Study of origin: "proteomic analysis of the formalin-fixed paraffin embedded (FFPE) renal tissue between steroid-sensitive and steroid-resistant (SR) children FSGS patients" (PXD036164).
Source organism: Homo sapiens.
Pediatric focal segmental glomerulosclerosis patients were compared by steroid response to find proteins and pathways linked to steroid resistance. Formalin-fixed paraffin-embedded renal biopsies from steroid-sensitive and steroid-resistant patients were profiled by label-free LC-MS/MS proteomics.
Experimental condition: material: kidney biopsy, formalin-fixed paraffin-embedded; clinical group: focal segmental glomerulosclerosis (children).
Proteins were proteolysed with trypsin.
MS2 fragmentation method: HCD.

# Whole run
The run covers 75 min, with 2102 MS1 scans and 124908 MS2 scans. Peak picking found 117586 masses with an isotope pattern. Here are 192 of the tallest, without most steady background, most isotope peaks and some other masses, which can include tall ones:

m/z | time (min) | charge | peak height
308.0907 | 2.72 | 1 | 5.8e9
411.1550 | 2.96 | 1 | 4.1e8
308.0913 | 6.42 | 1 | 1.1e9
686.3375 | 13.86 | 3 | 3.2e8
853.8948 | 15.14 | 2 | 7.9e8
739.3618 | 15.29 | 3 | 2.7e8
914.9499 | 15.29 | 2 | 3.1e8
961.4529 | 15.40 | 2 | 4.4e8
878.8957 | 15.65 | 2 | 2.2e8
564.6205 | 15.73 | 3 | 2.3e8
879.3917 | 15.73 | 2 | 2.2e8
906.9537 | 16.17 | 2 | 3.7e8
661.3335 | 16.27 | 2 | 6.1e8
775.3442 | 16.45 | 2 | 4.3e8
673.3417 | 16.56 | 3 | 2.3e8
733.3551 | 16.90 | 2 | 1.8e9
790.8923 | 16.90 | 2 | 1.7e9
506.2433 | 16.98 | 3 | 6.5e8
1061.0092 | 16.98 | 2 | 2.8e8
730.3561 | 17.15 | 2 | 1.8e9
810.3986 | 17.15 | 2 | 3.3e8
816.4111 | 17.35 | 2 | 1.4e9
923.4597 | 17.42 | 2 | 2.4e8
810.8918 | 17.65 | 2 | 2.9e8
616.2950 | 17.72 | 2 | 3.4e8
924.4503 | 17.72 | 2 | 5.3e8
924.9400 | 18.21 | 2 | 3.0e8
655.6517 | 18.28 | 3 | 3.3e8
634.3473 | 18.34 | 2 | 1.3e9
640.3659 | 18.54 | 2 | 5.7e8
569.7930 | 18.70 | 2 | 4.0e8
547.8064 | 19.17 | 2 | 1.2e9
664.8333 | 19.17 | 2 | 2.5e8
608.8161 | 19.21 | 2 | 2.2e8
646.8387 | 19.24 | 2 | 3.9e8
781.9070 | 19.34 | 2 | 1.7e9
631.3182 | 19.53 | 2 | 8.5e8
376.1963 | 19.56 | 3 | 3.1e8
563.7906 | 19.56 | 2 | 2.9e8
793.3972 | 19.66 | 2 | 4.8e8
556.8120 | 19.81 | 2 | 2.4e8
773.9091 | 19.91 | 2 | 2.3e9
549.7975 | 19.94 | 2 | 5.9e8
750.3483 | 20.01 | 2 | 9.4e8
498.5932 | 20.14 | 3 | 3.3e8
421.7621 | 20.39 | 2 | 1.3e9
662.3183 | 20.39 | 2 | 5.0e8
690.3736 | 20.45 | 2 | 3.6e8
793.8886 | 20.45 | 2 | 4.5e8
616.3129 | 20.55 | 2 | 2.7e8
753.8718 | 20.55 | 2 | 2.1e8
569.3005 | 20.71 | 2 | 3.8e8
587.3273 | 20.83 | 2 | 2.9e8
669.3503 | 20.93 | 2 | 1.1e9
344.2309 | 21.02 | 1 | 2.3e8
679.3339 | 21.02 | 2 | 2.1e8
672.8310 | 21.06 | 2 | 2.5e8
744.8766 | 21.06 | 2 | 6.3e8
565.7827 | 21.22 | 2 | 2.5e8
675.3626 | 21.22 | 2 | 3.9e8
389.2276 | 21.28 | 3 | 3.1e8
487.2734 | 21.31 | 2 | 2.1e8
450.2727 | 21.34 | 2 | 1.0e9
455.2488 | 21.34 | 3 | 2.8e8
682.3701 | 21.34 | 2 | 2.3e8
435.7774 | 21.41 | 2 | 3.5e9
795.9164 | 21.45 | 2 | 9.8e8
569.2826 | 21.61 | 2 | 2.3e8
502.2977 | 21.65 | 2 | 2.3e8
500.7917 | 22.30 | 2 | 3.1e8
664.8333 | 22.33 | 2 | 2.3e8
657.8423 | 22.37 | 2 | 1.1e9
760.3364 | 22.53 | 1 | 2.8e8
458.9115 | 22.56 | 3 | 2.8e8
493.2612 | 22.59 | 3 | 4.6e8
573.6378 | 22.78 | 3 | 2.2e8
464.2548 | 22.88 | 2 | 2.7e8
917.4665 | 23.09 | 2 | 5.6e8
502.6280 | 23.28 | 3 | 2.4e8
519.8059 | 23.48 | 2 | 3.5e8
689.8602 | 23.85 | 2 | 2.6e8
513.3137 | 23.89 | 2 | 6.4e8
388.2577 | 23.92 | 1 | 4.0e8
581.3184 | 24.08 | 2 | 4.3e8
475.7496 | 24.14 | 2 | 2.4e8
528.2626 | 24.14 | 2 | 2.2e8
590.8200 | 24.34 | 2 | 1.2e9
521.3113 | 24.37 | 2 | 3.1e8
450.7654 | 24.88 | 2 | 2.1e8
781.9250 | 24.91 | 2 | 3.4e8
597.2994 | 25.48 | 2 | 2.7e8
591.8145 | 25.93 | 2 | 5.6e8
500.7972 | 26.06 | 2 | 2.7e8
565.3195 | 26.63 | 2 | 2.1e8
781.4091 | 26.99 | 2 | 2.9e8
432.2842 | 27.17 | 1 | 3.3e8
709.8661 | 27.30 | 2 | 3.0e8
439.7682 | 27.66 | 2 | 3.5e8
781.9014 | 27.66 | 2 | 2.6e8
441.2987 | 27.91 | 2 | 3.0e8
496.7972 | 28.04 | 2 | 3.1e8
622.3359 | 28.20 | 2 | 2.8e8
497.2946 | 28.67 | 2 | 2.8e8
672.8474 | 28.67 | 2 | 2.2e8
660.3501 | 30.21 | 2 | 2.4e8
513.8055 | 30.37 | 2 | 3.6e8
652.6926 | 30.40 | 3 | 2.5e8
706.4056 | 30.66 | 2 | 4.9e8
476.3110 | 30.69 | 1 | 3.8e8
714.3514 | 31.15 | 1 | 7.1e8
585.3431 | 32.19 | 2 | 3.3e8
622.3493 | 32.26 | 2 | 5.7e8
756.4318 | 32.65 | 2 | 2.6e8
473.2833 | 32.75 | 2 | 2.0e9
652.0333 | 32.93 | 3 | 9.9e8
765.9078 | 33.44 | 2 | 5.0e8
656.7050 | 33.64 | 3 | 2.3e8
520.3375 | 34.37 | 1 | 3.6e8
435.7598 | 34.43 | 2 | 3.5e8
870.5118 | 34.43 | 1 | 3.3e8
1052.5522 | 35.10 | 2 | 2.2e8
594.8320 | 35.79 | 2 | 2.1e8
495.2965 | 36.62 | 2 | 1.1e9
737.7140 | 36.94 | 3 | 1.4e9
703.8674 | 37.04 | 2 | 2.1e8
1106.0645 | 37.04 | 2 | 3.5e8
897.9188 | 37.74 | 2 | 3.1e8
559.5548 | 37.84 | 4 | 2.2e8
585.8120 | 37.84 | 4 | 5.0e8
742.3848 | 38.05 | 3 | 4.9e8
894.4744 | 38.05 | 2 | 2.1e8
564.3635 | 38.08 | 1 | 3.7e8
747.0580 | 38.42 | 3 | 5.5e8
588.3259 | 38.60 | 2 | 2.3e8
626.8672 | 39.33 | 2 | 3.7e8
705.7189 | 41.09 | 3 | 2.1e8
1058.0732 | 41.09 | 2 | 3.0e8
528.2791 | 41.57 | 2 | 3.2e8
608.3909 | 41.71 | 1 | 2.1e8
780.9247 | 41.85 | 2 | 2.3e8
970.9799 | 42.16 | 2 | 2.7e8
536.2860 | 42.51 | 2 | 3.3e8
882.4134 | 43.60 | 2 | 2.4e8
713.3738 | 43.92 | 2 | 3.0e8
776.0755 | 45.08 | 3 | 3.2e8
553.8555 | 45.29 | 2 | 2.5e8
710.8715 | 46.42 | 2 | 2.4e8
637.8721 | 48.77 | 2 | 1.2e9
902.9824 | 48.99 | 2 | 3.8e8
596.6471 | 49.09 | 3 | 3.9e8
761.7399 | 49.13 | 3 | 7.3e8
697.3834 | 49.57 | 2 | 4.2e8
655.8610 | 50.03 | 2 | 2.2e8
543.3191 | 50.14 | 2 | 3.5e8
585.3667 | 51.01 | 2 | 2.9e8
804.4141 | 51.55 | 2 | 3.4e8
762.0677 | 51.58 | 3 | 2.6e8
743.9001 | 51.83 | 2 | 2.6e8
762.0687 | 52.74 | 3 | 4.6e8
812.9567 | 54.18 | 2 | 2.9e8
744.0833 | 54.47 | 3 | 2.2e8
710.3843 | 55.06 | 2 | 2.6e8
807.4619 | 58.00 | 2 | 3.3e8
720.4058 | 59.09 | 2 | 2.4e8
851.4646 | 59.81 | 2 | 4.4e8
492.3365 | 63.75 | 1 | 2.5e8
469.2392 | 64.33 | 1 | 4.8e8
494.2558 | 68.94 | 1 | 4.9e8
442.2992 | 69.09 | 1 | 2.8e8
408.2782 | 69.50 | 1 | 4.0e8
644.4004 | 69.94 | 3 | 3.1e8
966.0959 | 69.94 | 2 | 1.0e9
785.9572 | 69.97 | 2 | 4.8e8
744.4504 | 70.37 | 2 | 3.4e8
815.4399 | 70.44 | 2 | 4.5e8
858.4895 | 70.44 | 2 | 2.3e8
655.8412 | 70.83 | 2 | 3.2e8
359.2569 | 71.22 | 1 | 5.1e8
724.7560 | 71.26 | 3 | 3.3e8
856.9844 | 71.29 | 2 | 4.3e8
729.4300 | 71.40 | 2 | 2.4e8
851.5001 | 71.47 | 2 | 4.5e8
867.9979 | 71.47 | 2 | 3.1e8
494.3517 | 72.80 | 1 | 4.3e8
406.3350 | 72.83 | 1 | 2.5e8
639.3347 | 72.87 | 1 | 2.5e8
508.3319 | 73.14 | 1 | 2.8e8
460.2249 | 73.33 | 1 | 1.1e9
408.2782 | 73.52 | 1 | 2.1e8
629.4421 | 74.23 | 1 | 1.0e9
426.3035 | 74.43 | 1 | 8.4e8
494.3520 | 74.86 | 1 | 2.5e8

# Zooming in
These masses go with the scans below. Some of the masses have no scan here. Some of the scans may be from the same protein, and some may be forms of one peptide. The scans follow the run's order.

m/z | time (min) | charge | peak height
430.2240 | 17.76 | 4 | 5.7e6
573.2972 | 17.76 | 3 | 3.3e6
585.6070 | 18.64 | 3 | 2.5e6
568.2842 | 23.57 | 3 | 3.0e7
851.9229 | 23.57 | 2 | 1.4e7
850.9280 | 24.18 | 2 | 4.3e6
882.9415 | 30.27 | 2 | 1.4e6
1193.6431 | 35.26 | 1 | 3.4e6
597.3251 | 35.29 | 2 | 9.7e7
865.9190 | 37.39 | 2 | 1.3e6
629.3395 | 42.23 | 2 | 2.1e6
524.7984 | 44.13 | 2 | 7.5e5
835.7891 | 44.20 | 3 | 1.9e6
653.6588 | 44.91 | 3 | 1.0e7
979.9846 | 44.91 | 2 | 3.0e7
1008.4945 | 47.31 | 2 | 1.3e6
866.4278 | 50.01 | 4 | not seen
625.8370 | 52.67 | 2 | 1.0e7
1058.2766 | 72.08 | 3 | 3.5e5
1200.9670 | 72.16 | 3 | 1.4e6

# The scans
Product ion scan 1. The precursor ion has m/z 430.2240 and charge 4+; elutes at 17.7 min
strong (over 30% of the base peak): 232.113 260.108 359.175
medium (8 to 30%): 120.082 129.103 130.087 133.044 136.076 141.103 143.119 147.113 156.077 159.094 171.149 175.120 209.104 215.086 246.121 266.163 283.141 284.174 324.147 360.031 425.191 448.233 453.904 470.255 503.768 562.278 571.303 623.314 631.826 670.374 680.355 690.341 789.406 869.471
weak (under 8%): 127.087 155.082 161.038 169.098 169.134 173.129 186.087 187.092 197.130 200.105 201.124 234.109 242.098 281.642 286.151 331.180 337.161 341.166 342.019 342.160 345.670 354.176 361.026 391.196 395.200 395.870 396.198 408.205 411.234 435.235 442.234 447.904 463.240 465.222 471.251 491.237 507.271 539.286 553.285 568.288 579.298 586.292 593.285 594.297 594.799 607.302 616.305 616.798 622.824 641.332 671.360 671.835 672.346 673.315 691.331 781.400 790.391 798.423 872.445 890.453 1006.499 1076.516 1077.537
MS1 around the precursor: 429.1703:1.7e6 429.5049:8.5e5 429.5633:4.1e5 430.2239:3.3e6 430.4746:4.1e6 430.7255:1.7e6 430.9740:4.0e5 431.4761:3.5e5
ID: C(cam)VVPGQAHAQVTWHK (confidence 99%)
Source protein: Basement membrane-specific heparan sulfate proteoglycan core protein (HSPG2, P98160)
Annotation: [(147.113, "y1+"), (284.174, "y2+"), (470.255, "y3+"), (571.303, "y4+"), (286.151, "y4++"), (670.374, "y5+"), (798.423, "y6+"), (869.471, "y7+"), (435.235, "y7++"), (503.768, "y8++"), (539.286, "y9++"), (631.826, "y11++"), (680.355, "y12++"), (453.904, "y12+++"), (260.108, "b2+"), (359.175, "b3+"), (129.103, "y1-H2O+"), (130.087, "y1-NH3+"), (266.163, "y2-H2O+"), (553.285, "y4-H2O+"), (781.400, "y6-NH3+"), (594.799, "y10-NH3++"), (622.824, "y11-H2O++"), (623.314, "y11-NH3++"), (671.360, "y12-H2O++"), (671.835, "y12-NH3++"), (242.098, "b2-H2O+"), (341.166, "b3-H2O+"), (616.305, "b12-NH3++"), (133.044, "a1+"), (232.113, "a2+"), (331.180, "a3+"), (127.087, "internal-PG-CO"), (155.082, "internal-PG"), (169.134, "internal-VP-CO"), (173.129, "internal-VT-CO"), (186.087, "internal-GQ"), (197.130, "internal-VP"), (200.105, "internal-QA"), (201.124, "internal-VT"), (209.104, "internal-AH"), (283.141, "internal-PGQ"), (324.147, "internal-WH"), (491.237, "internal-PGQAH"), (562.278, "internal-PGQAHA"), (159.094, "immonium W")]

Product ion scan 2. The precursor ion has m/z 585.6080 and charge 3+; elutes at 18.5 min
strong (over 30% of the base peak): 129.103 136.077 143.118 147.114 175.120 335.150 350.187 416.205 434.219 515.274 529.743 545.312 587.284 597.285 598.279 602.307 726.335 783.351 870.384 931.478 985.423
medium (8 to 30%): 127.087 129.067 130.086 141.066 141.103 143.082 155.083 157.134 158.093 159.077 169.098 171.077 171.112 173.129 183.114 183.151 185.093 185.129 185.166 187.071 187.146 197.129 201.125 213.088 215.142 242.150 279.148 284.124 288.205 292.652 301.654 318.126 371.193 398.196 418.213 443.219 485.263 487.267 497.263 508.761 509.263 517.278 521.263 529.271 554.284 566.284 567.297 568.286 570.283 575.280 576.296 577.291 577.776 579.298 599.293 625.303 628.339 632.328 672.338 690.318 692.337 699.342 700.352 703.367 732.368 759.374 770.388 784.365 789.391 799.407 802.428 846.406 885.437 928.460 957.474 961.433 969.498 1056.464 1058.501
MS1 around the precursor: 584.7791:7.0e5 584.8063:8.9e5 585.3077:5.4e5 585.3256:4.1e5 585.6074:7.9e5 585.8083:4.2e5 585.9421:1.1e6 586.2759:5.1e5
ID: (fo)-LHHVSPADSGEYVC(cam)R (confidence 90%)
Source protein: Basement membrane-specific heparan sulfate proteoglycan core protein (HSPG2, P98160)
Annotation: [(175.120, "y1+"), (335.150, "y2+"), (434.219, "y3+"), (597.285, "y4+"), (726.335, "y5+"), (783.351, "y6+"), (870.384, "y7+"), (985.423, "y8+"), (1056.464, "y9+"), (279.148, "b2+"), (416.205, "b3+"), (515.274, "b4+"), (602.307, "b5+"), (301.654, "b5++"), (350.187, "b6++"), (770.388, "b7+"), (885.437, "b8+"), (443.219, "b8++"), (158.093, "y1-NH3+"), (318.126, "y2-NH3+"), (398.196, "b3-H2O+"), (497.263, "b4-H2O+"), (292.652, "b5-H2O++"), (284.124, "internal-PAD"), (136.077, "immonium Y")]

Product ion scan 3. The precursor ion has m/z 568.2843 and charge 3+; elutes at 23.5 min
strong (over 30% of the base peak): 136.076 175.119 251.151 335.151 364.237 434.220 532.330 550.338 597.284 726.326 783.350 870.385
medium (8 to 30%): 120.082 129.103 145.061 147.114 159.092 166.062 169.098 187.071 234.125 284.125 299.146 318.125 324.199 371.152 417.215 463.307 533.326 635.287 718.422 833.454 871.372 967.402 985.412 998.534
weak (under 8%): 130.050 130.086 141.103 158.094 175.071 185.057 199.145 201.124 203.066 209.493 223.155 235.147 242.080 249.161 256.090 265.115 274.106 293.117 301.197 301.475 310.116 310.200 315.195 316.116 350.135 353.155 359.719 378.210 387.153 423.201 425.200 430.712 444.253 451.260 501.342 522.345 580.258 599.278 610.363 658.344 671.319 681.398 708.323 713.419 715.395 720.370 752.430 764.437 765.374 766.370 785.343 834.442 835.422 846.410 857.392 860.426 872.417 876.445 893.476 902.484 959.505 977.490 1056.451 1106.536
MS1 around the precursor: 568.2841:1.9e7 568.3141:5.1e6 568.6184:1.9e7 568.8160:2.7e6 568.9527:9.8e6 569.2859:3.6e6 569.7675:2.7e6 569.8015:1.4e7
ID: LHLVSPADSGEYVC(cam)R (confidence 99%)
Source protein: Basement membrane-specific heparan sulfate proteoglycan core protein (HSPG2, P98160)
Annotation: [(175.119, "y1+"), (335.151, "y2+"), (434.220, "y3+"), (597.284, "y4+"), (299.146, "y4++"), (726.326, "y5+"), (783.350, "y6+"), (870.385, "y7+"), (985.412, "y8+"), (1056.451, "y9+"), (251.151, "b2+"), (364.237, "b3+"), (463.307, "b4+"), (550.338, "b5+"), (324.199, "b6++"), (718.422, "b7+"), (359.719, "b7++"), (833.454, "b8+"), (158.094, "y1-NH3+"), (318.125, "y2-NH3+"), (580.258, "y4-NH3+"), (708.323, "y5-H2O+"), (967.402, "y8-H2O+"), (532.330, "b5-H2O+"), (315.195, "b6-H2O++"), (902.484, "b9-H2O+"), (959.505, "b10-H2O+"), (223.155, "a2+"), (522.345, "a5+"), (141.103, "internal-PA-CO"), (145.061, "internal-SG"), (169.098, "internal-PA"), (175.071, "internal-DS-CO"), (185.057, "internal-DS-H2O"), (187.071, "internal-AD"), (203.066, "internal-DS"), (274.106, "internal-ADS"), (284.125, "internal-PAD"), (293.117, "internal-EY"), (350.135, "internal-GEY"), (136.076, "immonium Y")]

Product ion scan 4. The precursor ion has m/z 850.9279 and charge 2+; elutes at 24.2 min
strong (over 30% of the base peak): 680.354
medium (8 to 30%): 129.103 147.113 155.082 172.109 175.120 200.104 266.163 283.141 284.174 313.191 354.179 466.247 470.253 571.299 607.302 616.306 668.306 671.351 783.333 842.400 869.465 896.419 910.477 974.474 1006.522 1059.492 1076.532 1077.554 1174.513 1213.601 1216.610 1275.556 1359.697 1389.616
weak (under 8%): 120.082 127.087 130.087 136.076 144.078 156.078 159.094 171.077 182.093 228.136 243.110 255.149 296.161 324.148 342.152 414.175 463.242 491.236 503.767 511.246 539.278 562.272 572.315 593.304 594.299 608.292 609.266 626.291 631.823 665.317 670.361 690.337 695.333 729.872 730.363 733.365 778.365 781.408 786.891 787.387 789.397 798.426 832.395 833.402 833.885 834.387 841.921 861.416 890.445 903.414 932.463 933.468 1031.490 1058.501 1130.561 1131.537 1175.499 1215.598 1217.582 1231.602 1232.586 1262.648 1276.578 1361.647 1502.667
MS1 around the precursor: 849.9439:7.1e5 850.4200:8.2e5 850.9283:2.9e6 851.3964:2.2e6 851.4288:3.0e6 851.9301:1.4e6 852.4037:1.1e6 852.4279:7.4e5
Relative to scan 1, the neutral mass is about 17.03 Da lighter. Shared peaks include scan 1's y4+, y5+, y6+, y7+, y8++, y9++, y11++ and y12++. Shifted by that mass: that scan's b3+ to 342.152.
ID: C(pyrocam)VVPGQAHAQVTWHK (confidence 70%) / other (confidence 30%)
Source protein: Basement membrane-specific heparan sulfate proteoglycan core protein (HSPG2, P98160), if the peptide is right
Annotation: [(147.113, "y1+"), (284.174, "y2+"), (470.253, "y3+"), (571.299, "y4+"), (670.361, "y5+"), (798.426, "y6+"), (869.465, "y7+"), (1006.522, "y8+"), (503.767, "y8++"), (1077.554, "y9+"), (539.278, "y9++"), (1262.648, "y11+"), (631.823, "y11++"), (1359.697, "y12+"), (680.354, "y12++"), (729.872, "y13++"), (342.152, "b3+"), (903.414, "b9+"), (1031.490, "b10+"), (1130.561, "b11+"), (1231.602, "b12+"), (616.306, "b12++"), (129.103, "y1-H2O+"), (130.087, "y1-NH3+"), (266.163, "y2-H2O+"), (781.408, "y6-NH3+"), (594.299, "y10-H2O++"), (671.351, "y12-H2O++"), (1213.601, "b12-H2O+"), (607.302, "b12-H2O++"), (841.921, "precursor-H2O++"), (842.400, "precursor-NH3++"), (127.087, "internal-PG-CO"), (155.082, "internal-PG"), (172.109, "internal-QA-CO"), (200.104, "internal-QA"), (228.136, "internal-QV"), (283.141, "internal-PGQ"), (324.148, "internal-WH"), (354.179, "internal-PGQA"), (491.236, "internal-PGQAH"), (562.272, "internal-PGQAHA"), (159.094, "immonium W")]

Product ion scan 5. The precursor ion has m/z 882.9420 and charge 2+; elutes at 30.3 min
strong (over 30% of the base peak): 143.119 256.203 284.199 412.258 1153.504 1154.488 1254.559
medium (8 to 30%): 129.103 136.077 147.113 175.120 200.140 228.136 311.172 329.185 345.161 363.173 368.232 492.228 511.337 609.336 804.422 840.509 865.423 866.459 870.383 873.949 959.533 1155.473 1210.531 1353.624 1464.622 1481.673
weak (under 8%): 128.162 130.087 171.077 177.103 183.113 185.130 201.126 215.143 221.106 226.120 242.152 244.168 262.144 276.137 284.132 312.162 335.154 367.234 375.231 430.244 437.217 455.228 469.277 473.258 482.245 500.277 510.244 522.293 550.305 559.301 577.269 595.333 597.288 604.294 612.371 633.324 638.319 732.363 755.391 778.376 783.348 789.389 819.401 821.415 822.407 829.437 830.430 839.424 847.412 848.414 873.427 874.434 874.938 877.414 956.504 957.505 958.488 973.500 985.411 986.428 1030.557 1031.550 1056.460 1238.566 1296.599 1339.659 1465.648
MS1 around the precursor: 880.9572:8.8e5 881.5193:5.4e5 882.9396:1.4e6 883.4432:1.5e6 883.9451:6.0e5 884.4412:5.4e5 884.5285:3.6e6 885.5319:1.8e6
ID: (cam)-LLQVTPADSGEYVC(cam)R (confidence 70%) / other (confidence 30%)
Source protein: Basement membrane-specific heparan sulfate proteoglycan core protein (HSPG2, P98160), if the peptide is right
Annotation: [(175.120, "y1+"), (335.154, "y2+"), (597.288, "y4+"), (783.348, "y6+"), (870.383, "y7+"), (985.411, "y8+"), (1056.460, "y9+"), (1153.504, "y10+"), (1254.559, "y11+"), (1353.624, "y12+"), (1481.673, "y13+"), (284.199, "b2+"), (412.258, "b3+"), (511.337, "b4+"), (612.371, "b5+"), (789.389, "y14-NH3++"), (143.119, "a1+"), (256.203, "a2+"), (873.949, "precursor-H2O++"), (874.434, "precursor-NH3++"), (183.113, "internal-VT-H2O"), (200.140, "internal-QV-CO"), (201.126, "internal-VT"), (228.136, "internal-QV"), (242.152, "internal-LQ"), (311.172, "internal-QVT-H2O"), (329.185, "internal-QVT"), (136.077, "immonium Y"), (874.938, "precursor-NH3++ M+1")]

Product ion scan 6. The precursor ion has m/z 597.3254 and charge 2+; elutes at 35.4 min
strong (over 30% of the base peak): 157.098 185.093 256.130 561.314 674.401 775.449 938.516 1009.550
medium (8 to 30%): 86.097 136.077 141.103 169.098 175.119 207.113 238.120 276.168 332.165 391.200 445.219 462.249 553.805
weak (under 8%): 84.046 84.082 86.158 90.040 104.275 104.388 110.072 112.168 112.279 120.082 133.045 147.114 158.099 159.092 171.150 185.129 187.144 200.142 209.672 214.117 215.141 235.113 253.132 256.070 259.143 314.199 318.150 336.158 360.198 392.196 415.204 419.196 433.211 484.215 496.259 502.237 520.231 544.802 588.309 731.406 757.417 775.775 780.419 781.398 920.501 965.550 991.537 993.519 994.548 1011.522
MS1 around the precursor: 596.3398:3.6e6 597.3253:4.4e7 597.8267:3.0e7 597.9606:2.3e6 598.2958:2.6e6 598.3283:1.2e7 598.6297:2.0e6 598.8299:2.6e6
ID: SPAYTLVWTR (confidence 99%)
Source protein: Basement membrane-specific heparan sulfate proteoglycan core protein (HSPG2, P98160)
Annotation: [(175.119, "y1+"), (276.168, "y2+"), (462.249, "y3+"), (561.314, "y4+"), (674.401, "y5+"), (775.449, "y6+"), (938.516, "y7+"), (1009.550, "y8+"), (553.805, "y9++"), (185.093, "b2+"), (256.130, "b3+"), (419.196, "b4+"), (259.143, "y2-NH3+"), (445.219, "y3-NH3+"), (920.501, "y7-H2O+"), (991.537, "y8-H2O+"), (544.802, "y9-H2O++"), (238.120, "b3-H2O+"), (502.237, "b5-H2O+"), (157.098, "a2+"), (391.200, "a4+"), (141.103, "internal-PA-CO"), (169.098, "internal-PA"), (187.144, "internal-TL-CO"), (215.141, "internal-TL"), (336.158, "internal-AYT"), (433.211, "internal-PAYT"), (86.097, "immonium L/I"), (136.077, "immonium Y"), (159.092, "immonium W"), (158.099, "a2+ M+1")]

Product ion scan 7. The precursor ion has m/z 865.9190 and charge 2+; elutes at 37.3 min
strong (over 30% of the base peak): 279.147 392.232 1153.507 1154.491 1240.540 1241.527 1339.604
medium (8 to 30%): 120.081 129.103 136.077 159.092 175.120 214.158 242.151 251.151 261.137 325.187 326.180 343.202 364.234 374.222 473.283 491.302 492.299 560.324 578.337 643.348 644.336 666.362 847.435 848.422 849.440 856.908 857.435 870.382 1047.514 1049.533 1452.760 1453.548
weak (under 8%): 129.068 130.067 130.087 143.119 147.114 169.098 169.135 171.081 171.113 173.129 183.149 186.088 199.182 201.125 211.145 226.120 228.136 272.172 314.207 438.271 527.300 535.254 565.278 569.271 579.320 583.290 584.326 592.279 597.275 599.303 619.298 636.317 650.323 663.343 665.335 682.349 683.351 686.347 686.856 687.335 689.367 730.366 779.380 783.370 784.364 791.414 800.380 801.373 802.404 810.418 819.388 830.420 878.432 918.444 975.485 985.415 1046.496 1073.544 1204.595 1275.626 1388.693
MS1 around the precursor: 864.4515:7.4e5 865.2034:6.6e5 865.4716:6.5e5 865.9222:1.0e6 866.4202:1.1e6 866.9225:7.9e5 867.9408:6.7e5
Against scan 3, the neutral mass is about 27.99 Da heavier. Shared peaks include scan 3's y1+, y4+, y7+ and y8+. Moved by the same mass: scan 3's b2+ to 279.147, b3+ to 392.232, b4+ to 491.302, b5+ to 578.337.
ID: (fo)-LHLVSPADSGEYVC(cam)R (confidence 85%) / other (confidence 15%)
Source protein: Basement membrane-specific heparan sulfate proteoglycan core protein (HSPG2, P98160)
Annotation: [(175.120, "y1+"), (597.275, "y4+"), (870.382, "y7+"), (985.415, "y8+"), (1153.507, "y10+"), (1240.540, "y11+"), (1339.604, "y12+"), (279.147, "b2+"), (392.232, "b3+"), (491.302, "b4+"), (578.337, "b5+"), (261.137, "b2-H2O+"), (374.222, "b3-H2O+"), (473.283, "b4-H2O+"), (560.324, "b5-H2O+"), (251.151, "a2+"), (364.234, "a3+"), (856.908, "precursor-H2O++"), (169.098, "internal-PA"), (136.077, "immonium Y")]

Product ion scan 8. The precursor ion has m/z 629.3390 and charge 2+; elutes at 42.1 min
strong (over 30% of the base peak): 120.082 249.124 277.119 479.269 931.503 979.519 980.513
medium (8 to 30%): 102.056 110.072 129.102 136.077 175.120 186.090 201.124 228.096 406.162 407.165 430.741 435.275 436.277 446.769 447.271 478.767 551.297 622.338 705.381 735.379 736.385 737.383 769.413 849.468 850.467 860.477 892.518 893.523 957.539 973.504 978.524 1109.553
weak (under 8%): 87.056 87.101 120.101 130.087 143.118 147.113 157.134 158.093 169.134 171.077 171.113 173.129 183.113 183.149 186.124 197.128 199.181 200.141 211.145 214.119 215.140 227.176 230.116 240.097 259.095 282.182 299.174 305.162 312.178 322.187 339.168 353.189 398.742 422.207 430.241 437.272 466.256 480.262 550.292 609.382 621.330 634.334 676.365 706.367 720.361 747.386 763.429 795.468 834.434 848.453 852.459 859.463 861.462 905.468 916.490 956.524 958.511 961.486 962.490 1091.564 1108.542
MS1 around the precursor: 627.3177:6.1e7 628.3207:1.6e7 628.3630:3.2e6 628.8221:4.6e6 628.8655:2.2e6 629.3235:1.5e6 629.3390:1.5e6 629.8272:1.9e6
ID: (fo)-AAGVPSATITWR (confidence 35%) / other (confidence 65%)
Source protein: Basement membrane-specific heparan sulfate proteoglycan core protein (HSPG2, P98160), if the peptide is right
Annotation: [(175.120, "y1+"), (676.365, "y5+"), (834.434, "y7+"), (931.503, "y8+"), (466.256, "y8++"), (171.077, "b2+"), (228.096, "b3+"), (158.093, "y1-NH3+")]

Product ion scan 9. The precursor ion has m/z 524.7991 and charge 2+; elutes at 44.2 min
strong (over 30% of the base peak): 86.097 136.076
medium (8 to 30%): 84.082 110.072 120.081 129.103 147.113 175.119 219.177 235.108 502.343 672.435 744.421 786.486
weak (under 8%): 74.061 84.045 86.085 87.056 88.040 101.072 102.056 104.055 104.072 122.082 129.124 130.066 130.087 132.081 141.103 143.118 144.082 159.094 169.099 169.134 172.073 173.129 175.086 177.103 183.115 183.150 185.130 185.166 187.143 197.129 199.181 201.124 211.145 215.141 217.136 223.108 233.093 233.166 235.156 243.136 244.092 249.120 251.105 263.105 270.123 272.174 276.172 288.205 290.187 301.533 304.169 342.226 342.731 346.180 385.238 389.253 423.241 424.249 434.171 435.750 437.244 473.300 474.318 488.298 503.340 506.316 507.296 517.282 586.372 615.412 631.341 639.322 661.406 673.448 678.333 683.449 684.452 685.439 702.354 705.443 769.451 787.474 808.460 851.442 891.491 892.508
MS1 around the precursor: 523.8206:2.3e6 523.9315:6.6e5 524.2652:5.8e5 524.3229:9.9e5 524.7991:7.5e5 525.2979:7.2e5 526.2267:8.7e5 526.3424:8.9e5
ID: DFNGILTIR (confidence 90%)
Source protein: Basement membrane-specific heparan sulfate proteoglycan core protein (HSPG2, P98160)
Annotation: [(175.119, "y1+"), (288.205, "y2+"), (389.253, "y3+"), (502.343, "y4+"), (615.412, "y5+"), (672.435, "y6+"), (786.486, "y7+"), (263.105, "b2+"), (434.171, "b4+"), (769.451, "y7-NH3+"), (385.238, "y7-NH3++"), (88.040, "a1+"), (235.108, "a2+"), (74.061, "immonium T"), (86.097, "immonium L/I"), (87.056, "immonium N"), (120.081, "immonium F")]

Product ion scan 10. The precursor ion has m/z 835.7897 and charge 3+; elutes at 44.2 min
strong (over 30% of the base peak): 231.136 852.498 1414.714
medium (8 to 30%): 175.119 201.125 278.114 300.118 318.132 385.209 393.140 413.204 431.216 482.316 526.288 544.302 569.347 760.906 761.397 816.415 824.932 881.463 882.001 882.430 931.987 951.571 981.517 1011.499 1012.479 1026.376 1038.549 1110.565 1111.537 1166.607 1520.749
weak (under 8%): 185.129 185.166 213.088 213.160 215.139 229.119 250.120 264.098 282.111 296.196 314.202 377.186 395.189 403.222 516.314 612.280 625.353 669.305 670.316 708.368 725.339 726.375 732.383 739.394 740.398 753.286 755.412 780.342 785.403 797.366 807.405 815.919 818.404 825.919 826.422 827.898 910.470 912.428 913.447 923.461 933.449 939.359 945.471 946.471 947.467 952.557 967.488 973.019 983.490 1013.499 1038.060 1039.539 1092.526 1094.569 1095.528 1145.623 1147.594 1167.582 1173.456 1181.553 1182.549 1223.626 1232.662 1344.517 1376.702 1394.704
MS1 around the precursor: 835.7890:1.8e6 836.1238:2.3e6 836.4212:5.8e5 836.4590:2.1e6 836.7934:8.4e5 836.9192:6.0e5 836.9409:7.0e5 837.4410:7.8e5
ID: ETSLIVTIQGSGSSH(cam)VPSVSPPIR (confidence 85%) / other (confidence 15%)
Source protein: Basement membrane-specific heparan sulfate proteoglycan core protein (HSPG2, P98160)
Annotation: [(175.119, "y1+"), (482.316, "y4+"), (569.347, "y5+"), (852.498, "y8+"), (951.571, "y9+"), (1145.623, "y10+"), (1232.662, "y11+"), (1376.702, "y13+"), (732.383, "y14++"), (760.906, "y15++"), (824.932, "y16++"), (881.463, "y17++"), (931.987, "y18++"), (981.517, "y19++"), (1038.060, "y20++"), (318.132, "b3+"), (431.216, "b4+"), (544.302, "b5+"), (815.919, "y16-H2O++"), (816.415, "y16-NH3++"), (923.461, "y18-NH3++"), (973.019, "y19-NH3++"), (213.088, "b2-H2O+"), (300.118, "b3-H2O+"), (413.204, "b4-H2O+"), (526.288, "b5-H2O+"), (625.353, "b6-H2O+"), (818.404, "b16-H2O++"), (910.470, "b18-H2O++"), (403.222, "a4+"), (185.166, "internal-IV-CO"), (201.125, "internal-SL"), (213.160, "internal-IV"), (215.139, "internal-TI")]

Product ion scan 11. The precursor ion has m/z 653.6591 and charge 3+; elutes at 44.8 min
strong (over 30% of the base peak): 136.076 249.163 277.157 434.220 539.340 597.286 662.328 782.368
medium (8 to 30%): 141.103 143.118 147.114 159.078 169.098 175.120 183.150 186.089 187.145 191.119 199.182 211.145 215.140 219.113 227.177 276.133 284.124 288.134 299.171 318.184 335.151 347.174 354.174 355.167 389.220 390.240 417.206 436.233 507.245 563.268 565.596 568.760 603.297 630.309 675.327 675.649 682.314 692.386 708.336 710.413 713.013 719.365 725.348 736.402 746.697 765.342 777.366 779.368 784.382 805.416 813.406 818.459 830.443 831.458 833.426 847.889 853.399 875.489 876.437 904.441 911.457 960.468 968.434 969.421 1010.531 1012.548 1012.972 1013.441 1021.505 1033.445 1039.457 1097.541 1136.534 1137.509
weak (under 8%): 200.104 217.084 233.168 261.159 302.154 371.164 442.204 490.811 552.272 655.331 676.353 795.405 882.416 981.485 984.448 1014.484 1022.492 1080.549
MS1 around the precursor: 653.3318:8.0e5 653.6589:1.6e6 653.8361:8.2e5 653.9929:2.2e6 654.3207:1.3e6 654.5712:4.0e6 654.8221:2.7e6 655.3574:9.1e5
ID: LYIFQASPADAGQYVC(cam)R (confidence 99%)
Source protein: Basement membrane-specific heparan sulfate proteoglycan core protein (HSPG2, P98160)
Annotation: [(175.120, "y1+"), (335.151, "y2+"), (434.220, "y3+"), (597.286, "y4+"), (725.348, "y5+"), (782.368, "y6+"), (853.399, "y7+"), (968.434, "y8+"), (1039.457, "y9+"), (1136.534, "y10+"), (568.760, "y10++"), (277.157, "b2+"), (390.240, "b3+"), (736.402, "b6+"), (765.342, "y6-NH3+"), (719.365, "b6-NH3+"), (805.416, "b7-H2O+"), (249.163, "a2+"), (284.124, "internal-PAD"), (347.174, "internal-FQA"), (389.220, "internal-IFQ"), (136.076, "immonium Y")]

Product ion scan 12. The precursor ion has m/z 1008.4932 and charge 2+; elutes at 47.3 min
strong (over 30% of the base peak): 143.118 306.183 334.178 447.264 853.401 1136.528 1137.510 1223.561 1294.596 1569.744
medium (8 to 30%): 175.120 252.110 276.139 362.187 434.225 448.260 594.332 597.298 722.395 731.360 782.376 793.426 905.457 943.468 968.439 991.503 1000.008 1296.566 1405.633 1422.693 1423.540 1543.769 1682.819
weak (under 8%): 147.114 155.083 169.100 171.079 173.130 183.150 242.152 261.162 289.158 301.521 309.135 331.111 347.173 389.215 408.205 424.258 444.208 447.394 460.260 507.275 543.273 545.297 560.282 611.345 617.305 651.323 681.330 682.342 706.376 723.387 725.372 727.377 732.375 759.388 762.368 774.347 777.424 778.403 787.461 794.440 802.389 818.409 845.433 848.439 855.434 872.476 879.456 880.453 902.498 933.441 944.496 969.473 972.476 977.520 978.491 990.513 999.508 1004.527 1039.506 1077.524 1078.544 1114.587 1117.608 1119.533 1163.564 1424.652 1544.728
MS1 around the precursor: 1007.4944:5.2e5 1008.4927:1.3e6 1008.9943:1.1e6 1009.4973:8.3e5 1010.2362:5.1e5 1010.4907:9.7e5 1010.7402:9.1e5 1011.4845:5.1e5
Relative to scan 11, the neutral mass is about 57.02 Da heavier. Shared peaks include that scan's y1+, y3+, y4+, y6+, y7+, y8+ and y10+. Shifted by that mass: that scan's b2+ to 334.178, b3+ to 447.264, b6+ to 793.426.
ID: (cam)-LYIFQASPADAGQYVC(cam)R (confidence 70%) / other (confidence 30%)
Source protein: Basement membrane-specific heparan sulfate proteoglycan core protein (HSPG2, P98160), if the peptide is right
Annotation: [(175.120, "y1+"), (434.225, "y3+"), (597.298, "y4+"), (782.376, "y6+"), (853.401, "y7+"), (968.439, "y8+"), (1136.528, "y10+"), (1223.561, "y11+"), (1294.596, "y12+"), (1569.744, "y14+"), (1682.819, "y15+"), (334.178, "b2+"), (447.264, "b3+"), (594.332, "b4+"), (722.395, "b5+"), (793.426, "b6+"), (880.453, "b7+"), (977.520, "b8+"), (1163.564, "b10+"), (1405.633, "y13-NH3+"), (143.118, "a1+"), (306.183, "a2+"), (999.508, "precursor-H2O++"), (169.100, "internal-PA"), (261.162, "internal-IF"), (276.139, "internal-FQ"), (347.173, "internal-FQA"), (460.260, "internal-IFQA"), (1000.008, "precursor-H2O++ M+1")]

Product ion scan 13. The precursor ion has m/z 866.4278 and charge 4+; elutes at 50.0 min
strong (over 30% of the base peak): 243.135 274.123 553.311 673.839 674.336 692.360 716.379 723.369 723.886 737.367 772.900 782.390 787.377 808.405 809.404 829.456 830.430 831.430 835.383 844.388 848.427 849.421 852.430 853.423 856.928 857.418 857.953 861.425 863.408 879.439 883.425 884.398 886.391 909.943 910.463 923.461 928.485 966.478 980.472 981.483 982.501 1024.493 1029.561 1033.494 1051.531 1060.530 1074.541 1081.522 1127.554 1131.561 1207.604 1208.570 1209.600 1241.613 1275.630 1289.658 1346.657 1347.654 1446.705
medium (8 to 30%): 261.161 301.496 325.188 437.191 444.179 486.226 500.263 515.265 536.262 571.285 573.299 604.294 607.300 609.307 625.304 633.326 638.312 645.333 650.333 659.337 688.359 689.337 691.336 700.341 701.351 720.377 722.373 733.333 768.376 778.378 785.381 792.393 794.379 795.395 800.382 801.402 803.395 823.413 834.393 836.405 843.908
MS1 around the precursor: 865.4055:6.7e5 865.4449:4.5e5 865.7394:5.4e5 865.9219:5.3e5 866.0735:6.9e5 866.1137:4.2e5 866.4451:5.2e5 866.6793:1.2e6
ID: IESSSPSVTEGQTLDLNC(cam)VVAGSAHAQVTWYR (confidence 90%)
Source protein: Basement membrane-specific heparan sulfate proteoglycan core protein (HSPG2, P98160)
Annotation: [(625.304, "y4+"), (852.430, "y6+"), (923.461, "y7+"), (1060.530, "y8+"), (1131.561, "y9+"), (1275.630, "y11+"), (638.312, "y11++"), (1346.657, "y12+"), (673.839, "y12++"), (723.369, "y13++"), (772.900, "y14++"), (909.943, "y16++"), (966.478, "y17++"), (243.135, "b2+"), (787.377, "b8+"), (607.300, "y4-H2O+"), (843.908, "y15-H2O++"), (844.388, "y15-NH3++"), (486.226, "b5-H2O+"), (674.336, "y12++ M+1"), (1347.654, "y12+ M+1")]

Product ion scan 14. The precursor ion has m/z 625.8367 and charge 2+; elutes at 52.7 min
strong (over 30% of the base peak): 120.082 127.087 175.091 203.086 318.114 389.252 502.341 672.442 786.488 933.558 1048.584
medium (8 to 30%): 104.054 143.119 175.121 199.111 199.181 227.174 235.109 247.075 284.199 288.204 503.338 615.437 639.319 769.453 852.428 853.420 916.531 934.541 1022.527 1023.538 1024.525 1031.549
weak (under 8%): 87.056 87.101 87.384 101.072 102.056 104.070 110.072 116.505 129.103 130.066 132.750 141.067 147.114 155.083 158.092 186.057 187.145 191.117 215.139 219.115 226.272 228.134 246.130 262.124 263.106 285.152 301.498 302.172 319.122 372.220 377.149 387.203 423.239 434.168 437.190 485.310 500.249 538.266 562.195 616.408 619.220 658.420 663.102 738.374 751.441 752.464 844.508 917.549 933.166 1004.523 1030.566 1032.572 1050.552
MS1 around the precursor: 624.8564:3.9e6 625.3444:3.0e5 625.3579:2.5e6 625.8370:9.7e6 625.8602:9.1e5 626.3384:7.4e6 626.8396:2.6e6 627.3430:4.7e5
Against scan 9, this peptide measures about 202.08 Da heavier. Shared peaks include that scan's y1+, y2+, y3+, y4+, y6+ and y7+.
ID: AMDFNGILTIR (confidence 99%)
Source protein: Basement membrane-specific heparan sulfate proteoglycan core protein (HSPG2, P98160)
Annotation: [(175.121, "y1+"), (288.204, "y2+"), (389.252, "y3+"), (502.341, "y4+"), (672.442, "y6+"), (786.488, "y7+"), (933.558, "y8+"), (1048.584, "y9+"), (203.086, "b2+"), (318.114, "b3+"), (158.092, "y1-NH3+"), (485.310, "y4-NH3+"), (769.453, "y7-NH3+"), (916.531, "y8-NH3+"), (1030.566, "y9-H2O+"), (1031.549, "y9-NH3+"), (562.195, "b5-NH3+"), (619.220, "b6-NH3+"), (175.091, "a2+"), (187.145, "internal-LT-CO"), (199.181, "internal-IL-CO"), (215.139, "internal-LT"), (227.174, "internal-IL"), (235.109, "internal-DF-CO"), (247.075, "internal-MD"), (263.106, "internal-DF"), (284.199, "internal-GIL"), (377.149, "internal-DFN"), (434.168, "internal-DFNG"), (87.056, "immonium N"), (104.054, "immonium M"), (120.082, "immonium F")]

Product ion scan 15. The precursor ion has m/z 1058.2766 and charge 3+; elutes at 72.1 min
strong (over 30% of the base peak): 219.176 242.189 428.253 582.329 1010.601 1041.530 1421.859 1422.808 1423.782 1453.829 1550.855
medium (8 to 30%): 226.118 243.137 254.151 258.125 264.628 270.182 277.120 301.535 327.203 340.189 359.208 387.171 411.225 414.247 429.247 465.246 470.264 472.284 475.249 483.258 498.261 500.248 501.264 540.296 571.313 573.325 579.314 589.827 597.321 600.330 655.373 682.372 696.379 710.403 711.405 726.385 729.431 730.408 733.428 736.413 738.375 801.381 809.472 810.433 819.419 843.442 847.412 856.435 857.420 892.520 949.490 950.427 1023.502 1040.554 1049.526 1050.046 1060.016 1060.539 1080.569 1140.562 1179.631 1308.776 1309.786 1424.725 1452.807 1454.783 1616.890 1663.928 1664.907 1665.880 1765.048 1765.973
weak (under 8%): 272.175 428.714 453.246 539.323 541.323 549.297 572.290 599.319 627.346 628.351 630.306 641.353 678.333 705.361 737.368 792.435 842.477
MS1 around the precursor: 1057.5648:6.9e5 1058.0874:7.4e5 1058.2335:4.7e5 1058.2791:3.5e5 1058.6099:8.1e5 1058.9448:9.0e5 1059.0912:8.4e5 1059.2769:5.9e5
ID: (cam)-VLGSSVPLEASVLVTIEPAGSVPALGVTPTVR (confidence 35%) / other (confidence 65%)
Source protein: Basement membrane-specific heparan sulfate proteoglycan core protein (HSPG2, P98160), if the peptide is right
Annotation: [(472.284, "y4+"), (573.325, "y5+"), (729.431, "y7+"), (1010.601, "y10+"), (711.405, "y15++"), (1550.855, "y16+"), (1663.928, "y17+"), (1423.782, "y29++"), (270.182, "b2+"), (327.203, "b3+"), (501.264, "b5+"), (600.330, "b6+"), (655.373, "y6-NH3+"), (483.258, "b5-H2O+"), (582.329, "b6-H2O+"), (242.189, "a2+"), (226.118, "internal-PAG"), (411.225, "internal-PLEA"), (597.321, "internal-PLEASV")]

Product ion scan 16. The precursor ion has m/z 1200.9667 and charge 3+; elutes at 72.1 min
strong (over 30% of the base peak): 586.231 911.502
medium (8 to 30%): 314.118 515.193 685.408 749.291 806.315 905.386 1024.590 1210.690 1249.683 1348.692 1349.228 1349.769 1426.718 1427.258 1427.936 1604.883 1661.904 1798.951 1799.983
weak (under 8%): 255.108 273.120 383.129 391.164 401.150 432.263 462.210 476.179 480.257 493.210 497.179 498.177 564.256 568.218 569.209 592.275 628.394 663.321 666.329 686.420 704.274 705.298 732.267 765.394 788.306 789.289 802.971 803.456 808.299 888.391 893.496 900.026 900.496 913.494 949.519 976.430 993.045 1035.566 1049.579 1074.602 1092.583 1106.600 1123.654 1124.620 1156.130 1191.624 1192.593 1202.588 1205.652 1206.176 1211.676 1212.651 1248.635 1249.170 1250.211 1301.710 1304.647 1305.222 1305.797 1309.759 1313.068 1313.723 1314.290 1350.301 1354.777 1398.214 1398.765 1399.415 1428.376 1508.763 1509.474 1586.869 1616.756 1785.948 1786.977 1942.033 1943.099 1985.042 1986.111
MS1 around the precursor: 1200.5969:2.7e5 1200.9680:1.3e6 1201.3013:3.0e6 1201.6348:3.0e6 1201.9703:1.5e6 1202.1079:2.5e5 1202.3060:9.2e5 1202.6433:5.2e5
ID: C(pyrocam)VASNAYGVAQSVVNLSVHGPPTVSVLPEGPVWVK (confidence 70%) / other (confidence 30%)
Source protein: Basement membrane-specific heparan sulfate proteoglycan core protein (HSPG2, P98160), if the peptide is right
Annotation: [(432.263, "y3+"), (628.394, "y5+"), (685.408, "y6+"), (911.502, "y8+"), (1024.590, "y9+"), (1123.654, "y10+"), (1210.690, "y11+"), (1309.759, "y12+"), (1604.883, "y15+"), (802.971, "y15++"), (1661.904, "y16+"), (1798.951, "y17+"), (949.519, "y18++"), (993.045, "y19++"), (1049.579, "y20++"), (1106.600, "y21++"), (1156.130, "y22++"), (1249.170, "y24++"), (314.118, "b3+"), (401.150, "b4+"), (515.193, "b5+"), (586.231, "b6+"), (749.291, "b7+"), (806.315, "b8+"), (905.386, "b9+"), (976.430, "b10+"), (1616.756, "b16+"), (893.496, "y8-H2O+"), (1586.869, "y15-H2O+"), (497.179, "b5-H2O+"), (568.218, "b6-H2O+"), (569.209, "b6-NH3+"), (732.267, "b7-NH3+"), (788.306, "b8-H2O+"), (789.289, "b8-NH3+"), (255.108, "internal-ASN-H2O"), (273.120, "internal-ASN"), (666.329, "internal-PEGPVW")]

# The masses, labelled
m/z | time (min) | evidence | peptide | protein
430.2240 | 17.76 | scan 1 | C(cam)VVPGQAHAQVTWHK | HSPG2
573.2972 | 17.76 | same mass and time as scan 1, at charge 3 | C(cam)VVPGQAHAQVTWHK | HSPG2
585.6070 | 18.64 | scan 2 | (fo)-LHHVSPADSGEYVC(cam)R | HSPG2
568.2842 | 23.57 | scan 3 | LHLVSPADSGEYVC(cam)R | HSPG2
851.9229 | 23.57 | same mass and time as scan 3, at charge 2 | LHLVSPADSGEYVC(cam)R | HSPG2
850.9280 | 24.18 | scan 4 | C(pyrocam)VVPGQAHAQVTWHK (uncertain) | HSPG2, if the peptide is right
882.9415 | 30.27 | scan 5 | (cam)-LLQVTPADSGEYVC(cam)R (uncertain) | HSPG2, if the peptide is right
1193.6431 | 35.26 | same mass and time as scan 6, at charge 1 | SPAYTLVWTR | HSPG2
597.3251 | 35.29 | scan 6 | SPAYTLVWTR | HSPG2
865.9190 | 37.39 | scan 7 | (fo)-LHLVSPADSGEYVC(cam)R | HSPG2
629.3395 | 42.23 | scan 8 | (fo)-AAGVPSATITWR (only a guess) | HSPG2, if the peptide is right
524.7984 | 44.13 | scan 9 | DFNGILTIR | HSPG2
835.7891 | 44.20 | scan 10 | ETSLIVTIQGSGSSH(cam)VPSVSPPIR | HSPG2
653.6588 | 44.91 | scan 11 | LYIFQASPADAGQYVC(cam)R | HSPG2
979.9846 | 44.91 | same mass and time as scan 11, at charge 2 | LYIFQASPADAGQYVC(cam)R | HSPG2
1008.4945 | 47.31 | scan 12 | (cam)-LYIFQASPADAGQYVC(cam)R (uncertain) | HSPG2, if the peptide is right
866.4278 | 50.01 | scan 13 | IESSSPSVTEGQTLDLNC(cam)VVAGSAHAQVTWYR | HSPG2
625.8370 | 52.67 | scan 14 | AMDFNGILTIR | HSPG2
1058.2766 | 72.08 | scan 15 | (cam)-VLGSSVPLEASVLVTIEPAGSVPALGVTPTVR (only a guess) | HSPG2, if the peptide is right
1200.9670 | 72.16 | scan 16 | C(pyrocam)VASNAYGVAQSVVNLSVHGPPTVSVLPEGPVWVK (uncertain) | HSPG2, if the peptide is right

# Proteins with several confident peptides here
- Scans 1, 2, 3, 6, 7, 9, 10, 11, 13 and 14: 9 peptides of Basement membrane-specific heparan sulfate proteoglycan core protein (HSPG2, P98160). These scans cover residues 1799-1808, 1818-1828, 2055-2086, 2173-2187, 2296-2312, 2610-2633, 2780-2794 and 2978-2992 of its 4391 residues. Scans 4, 5, 8, 12, 15 and 16 may belong here too.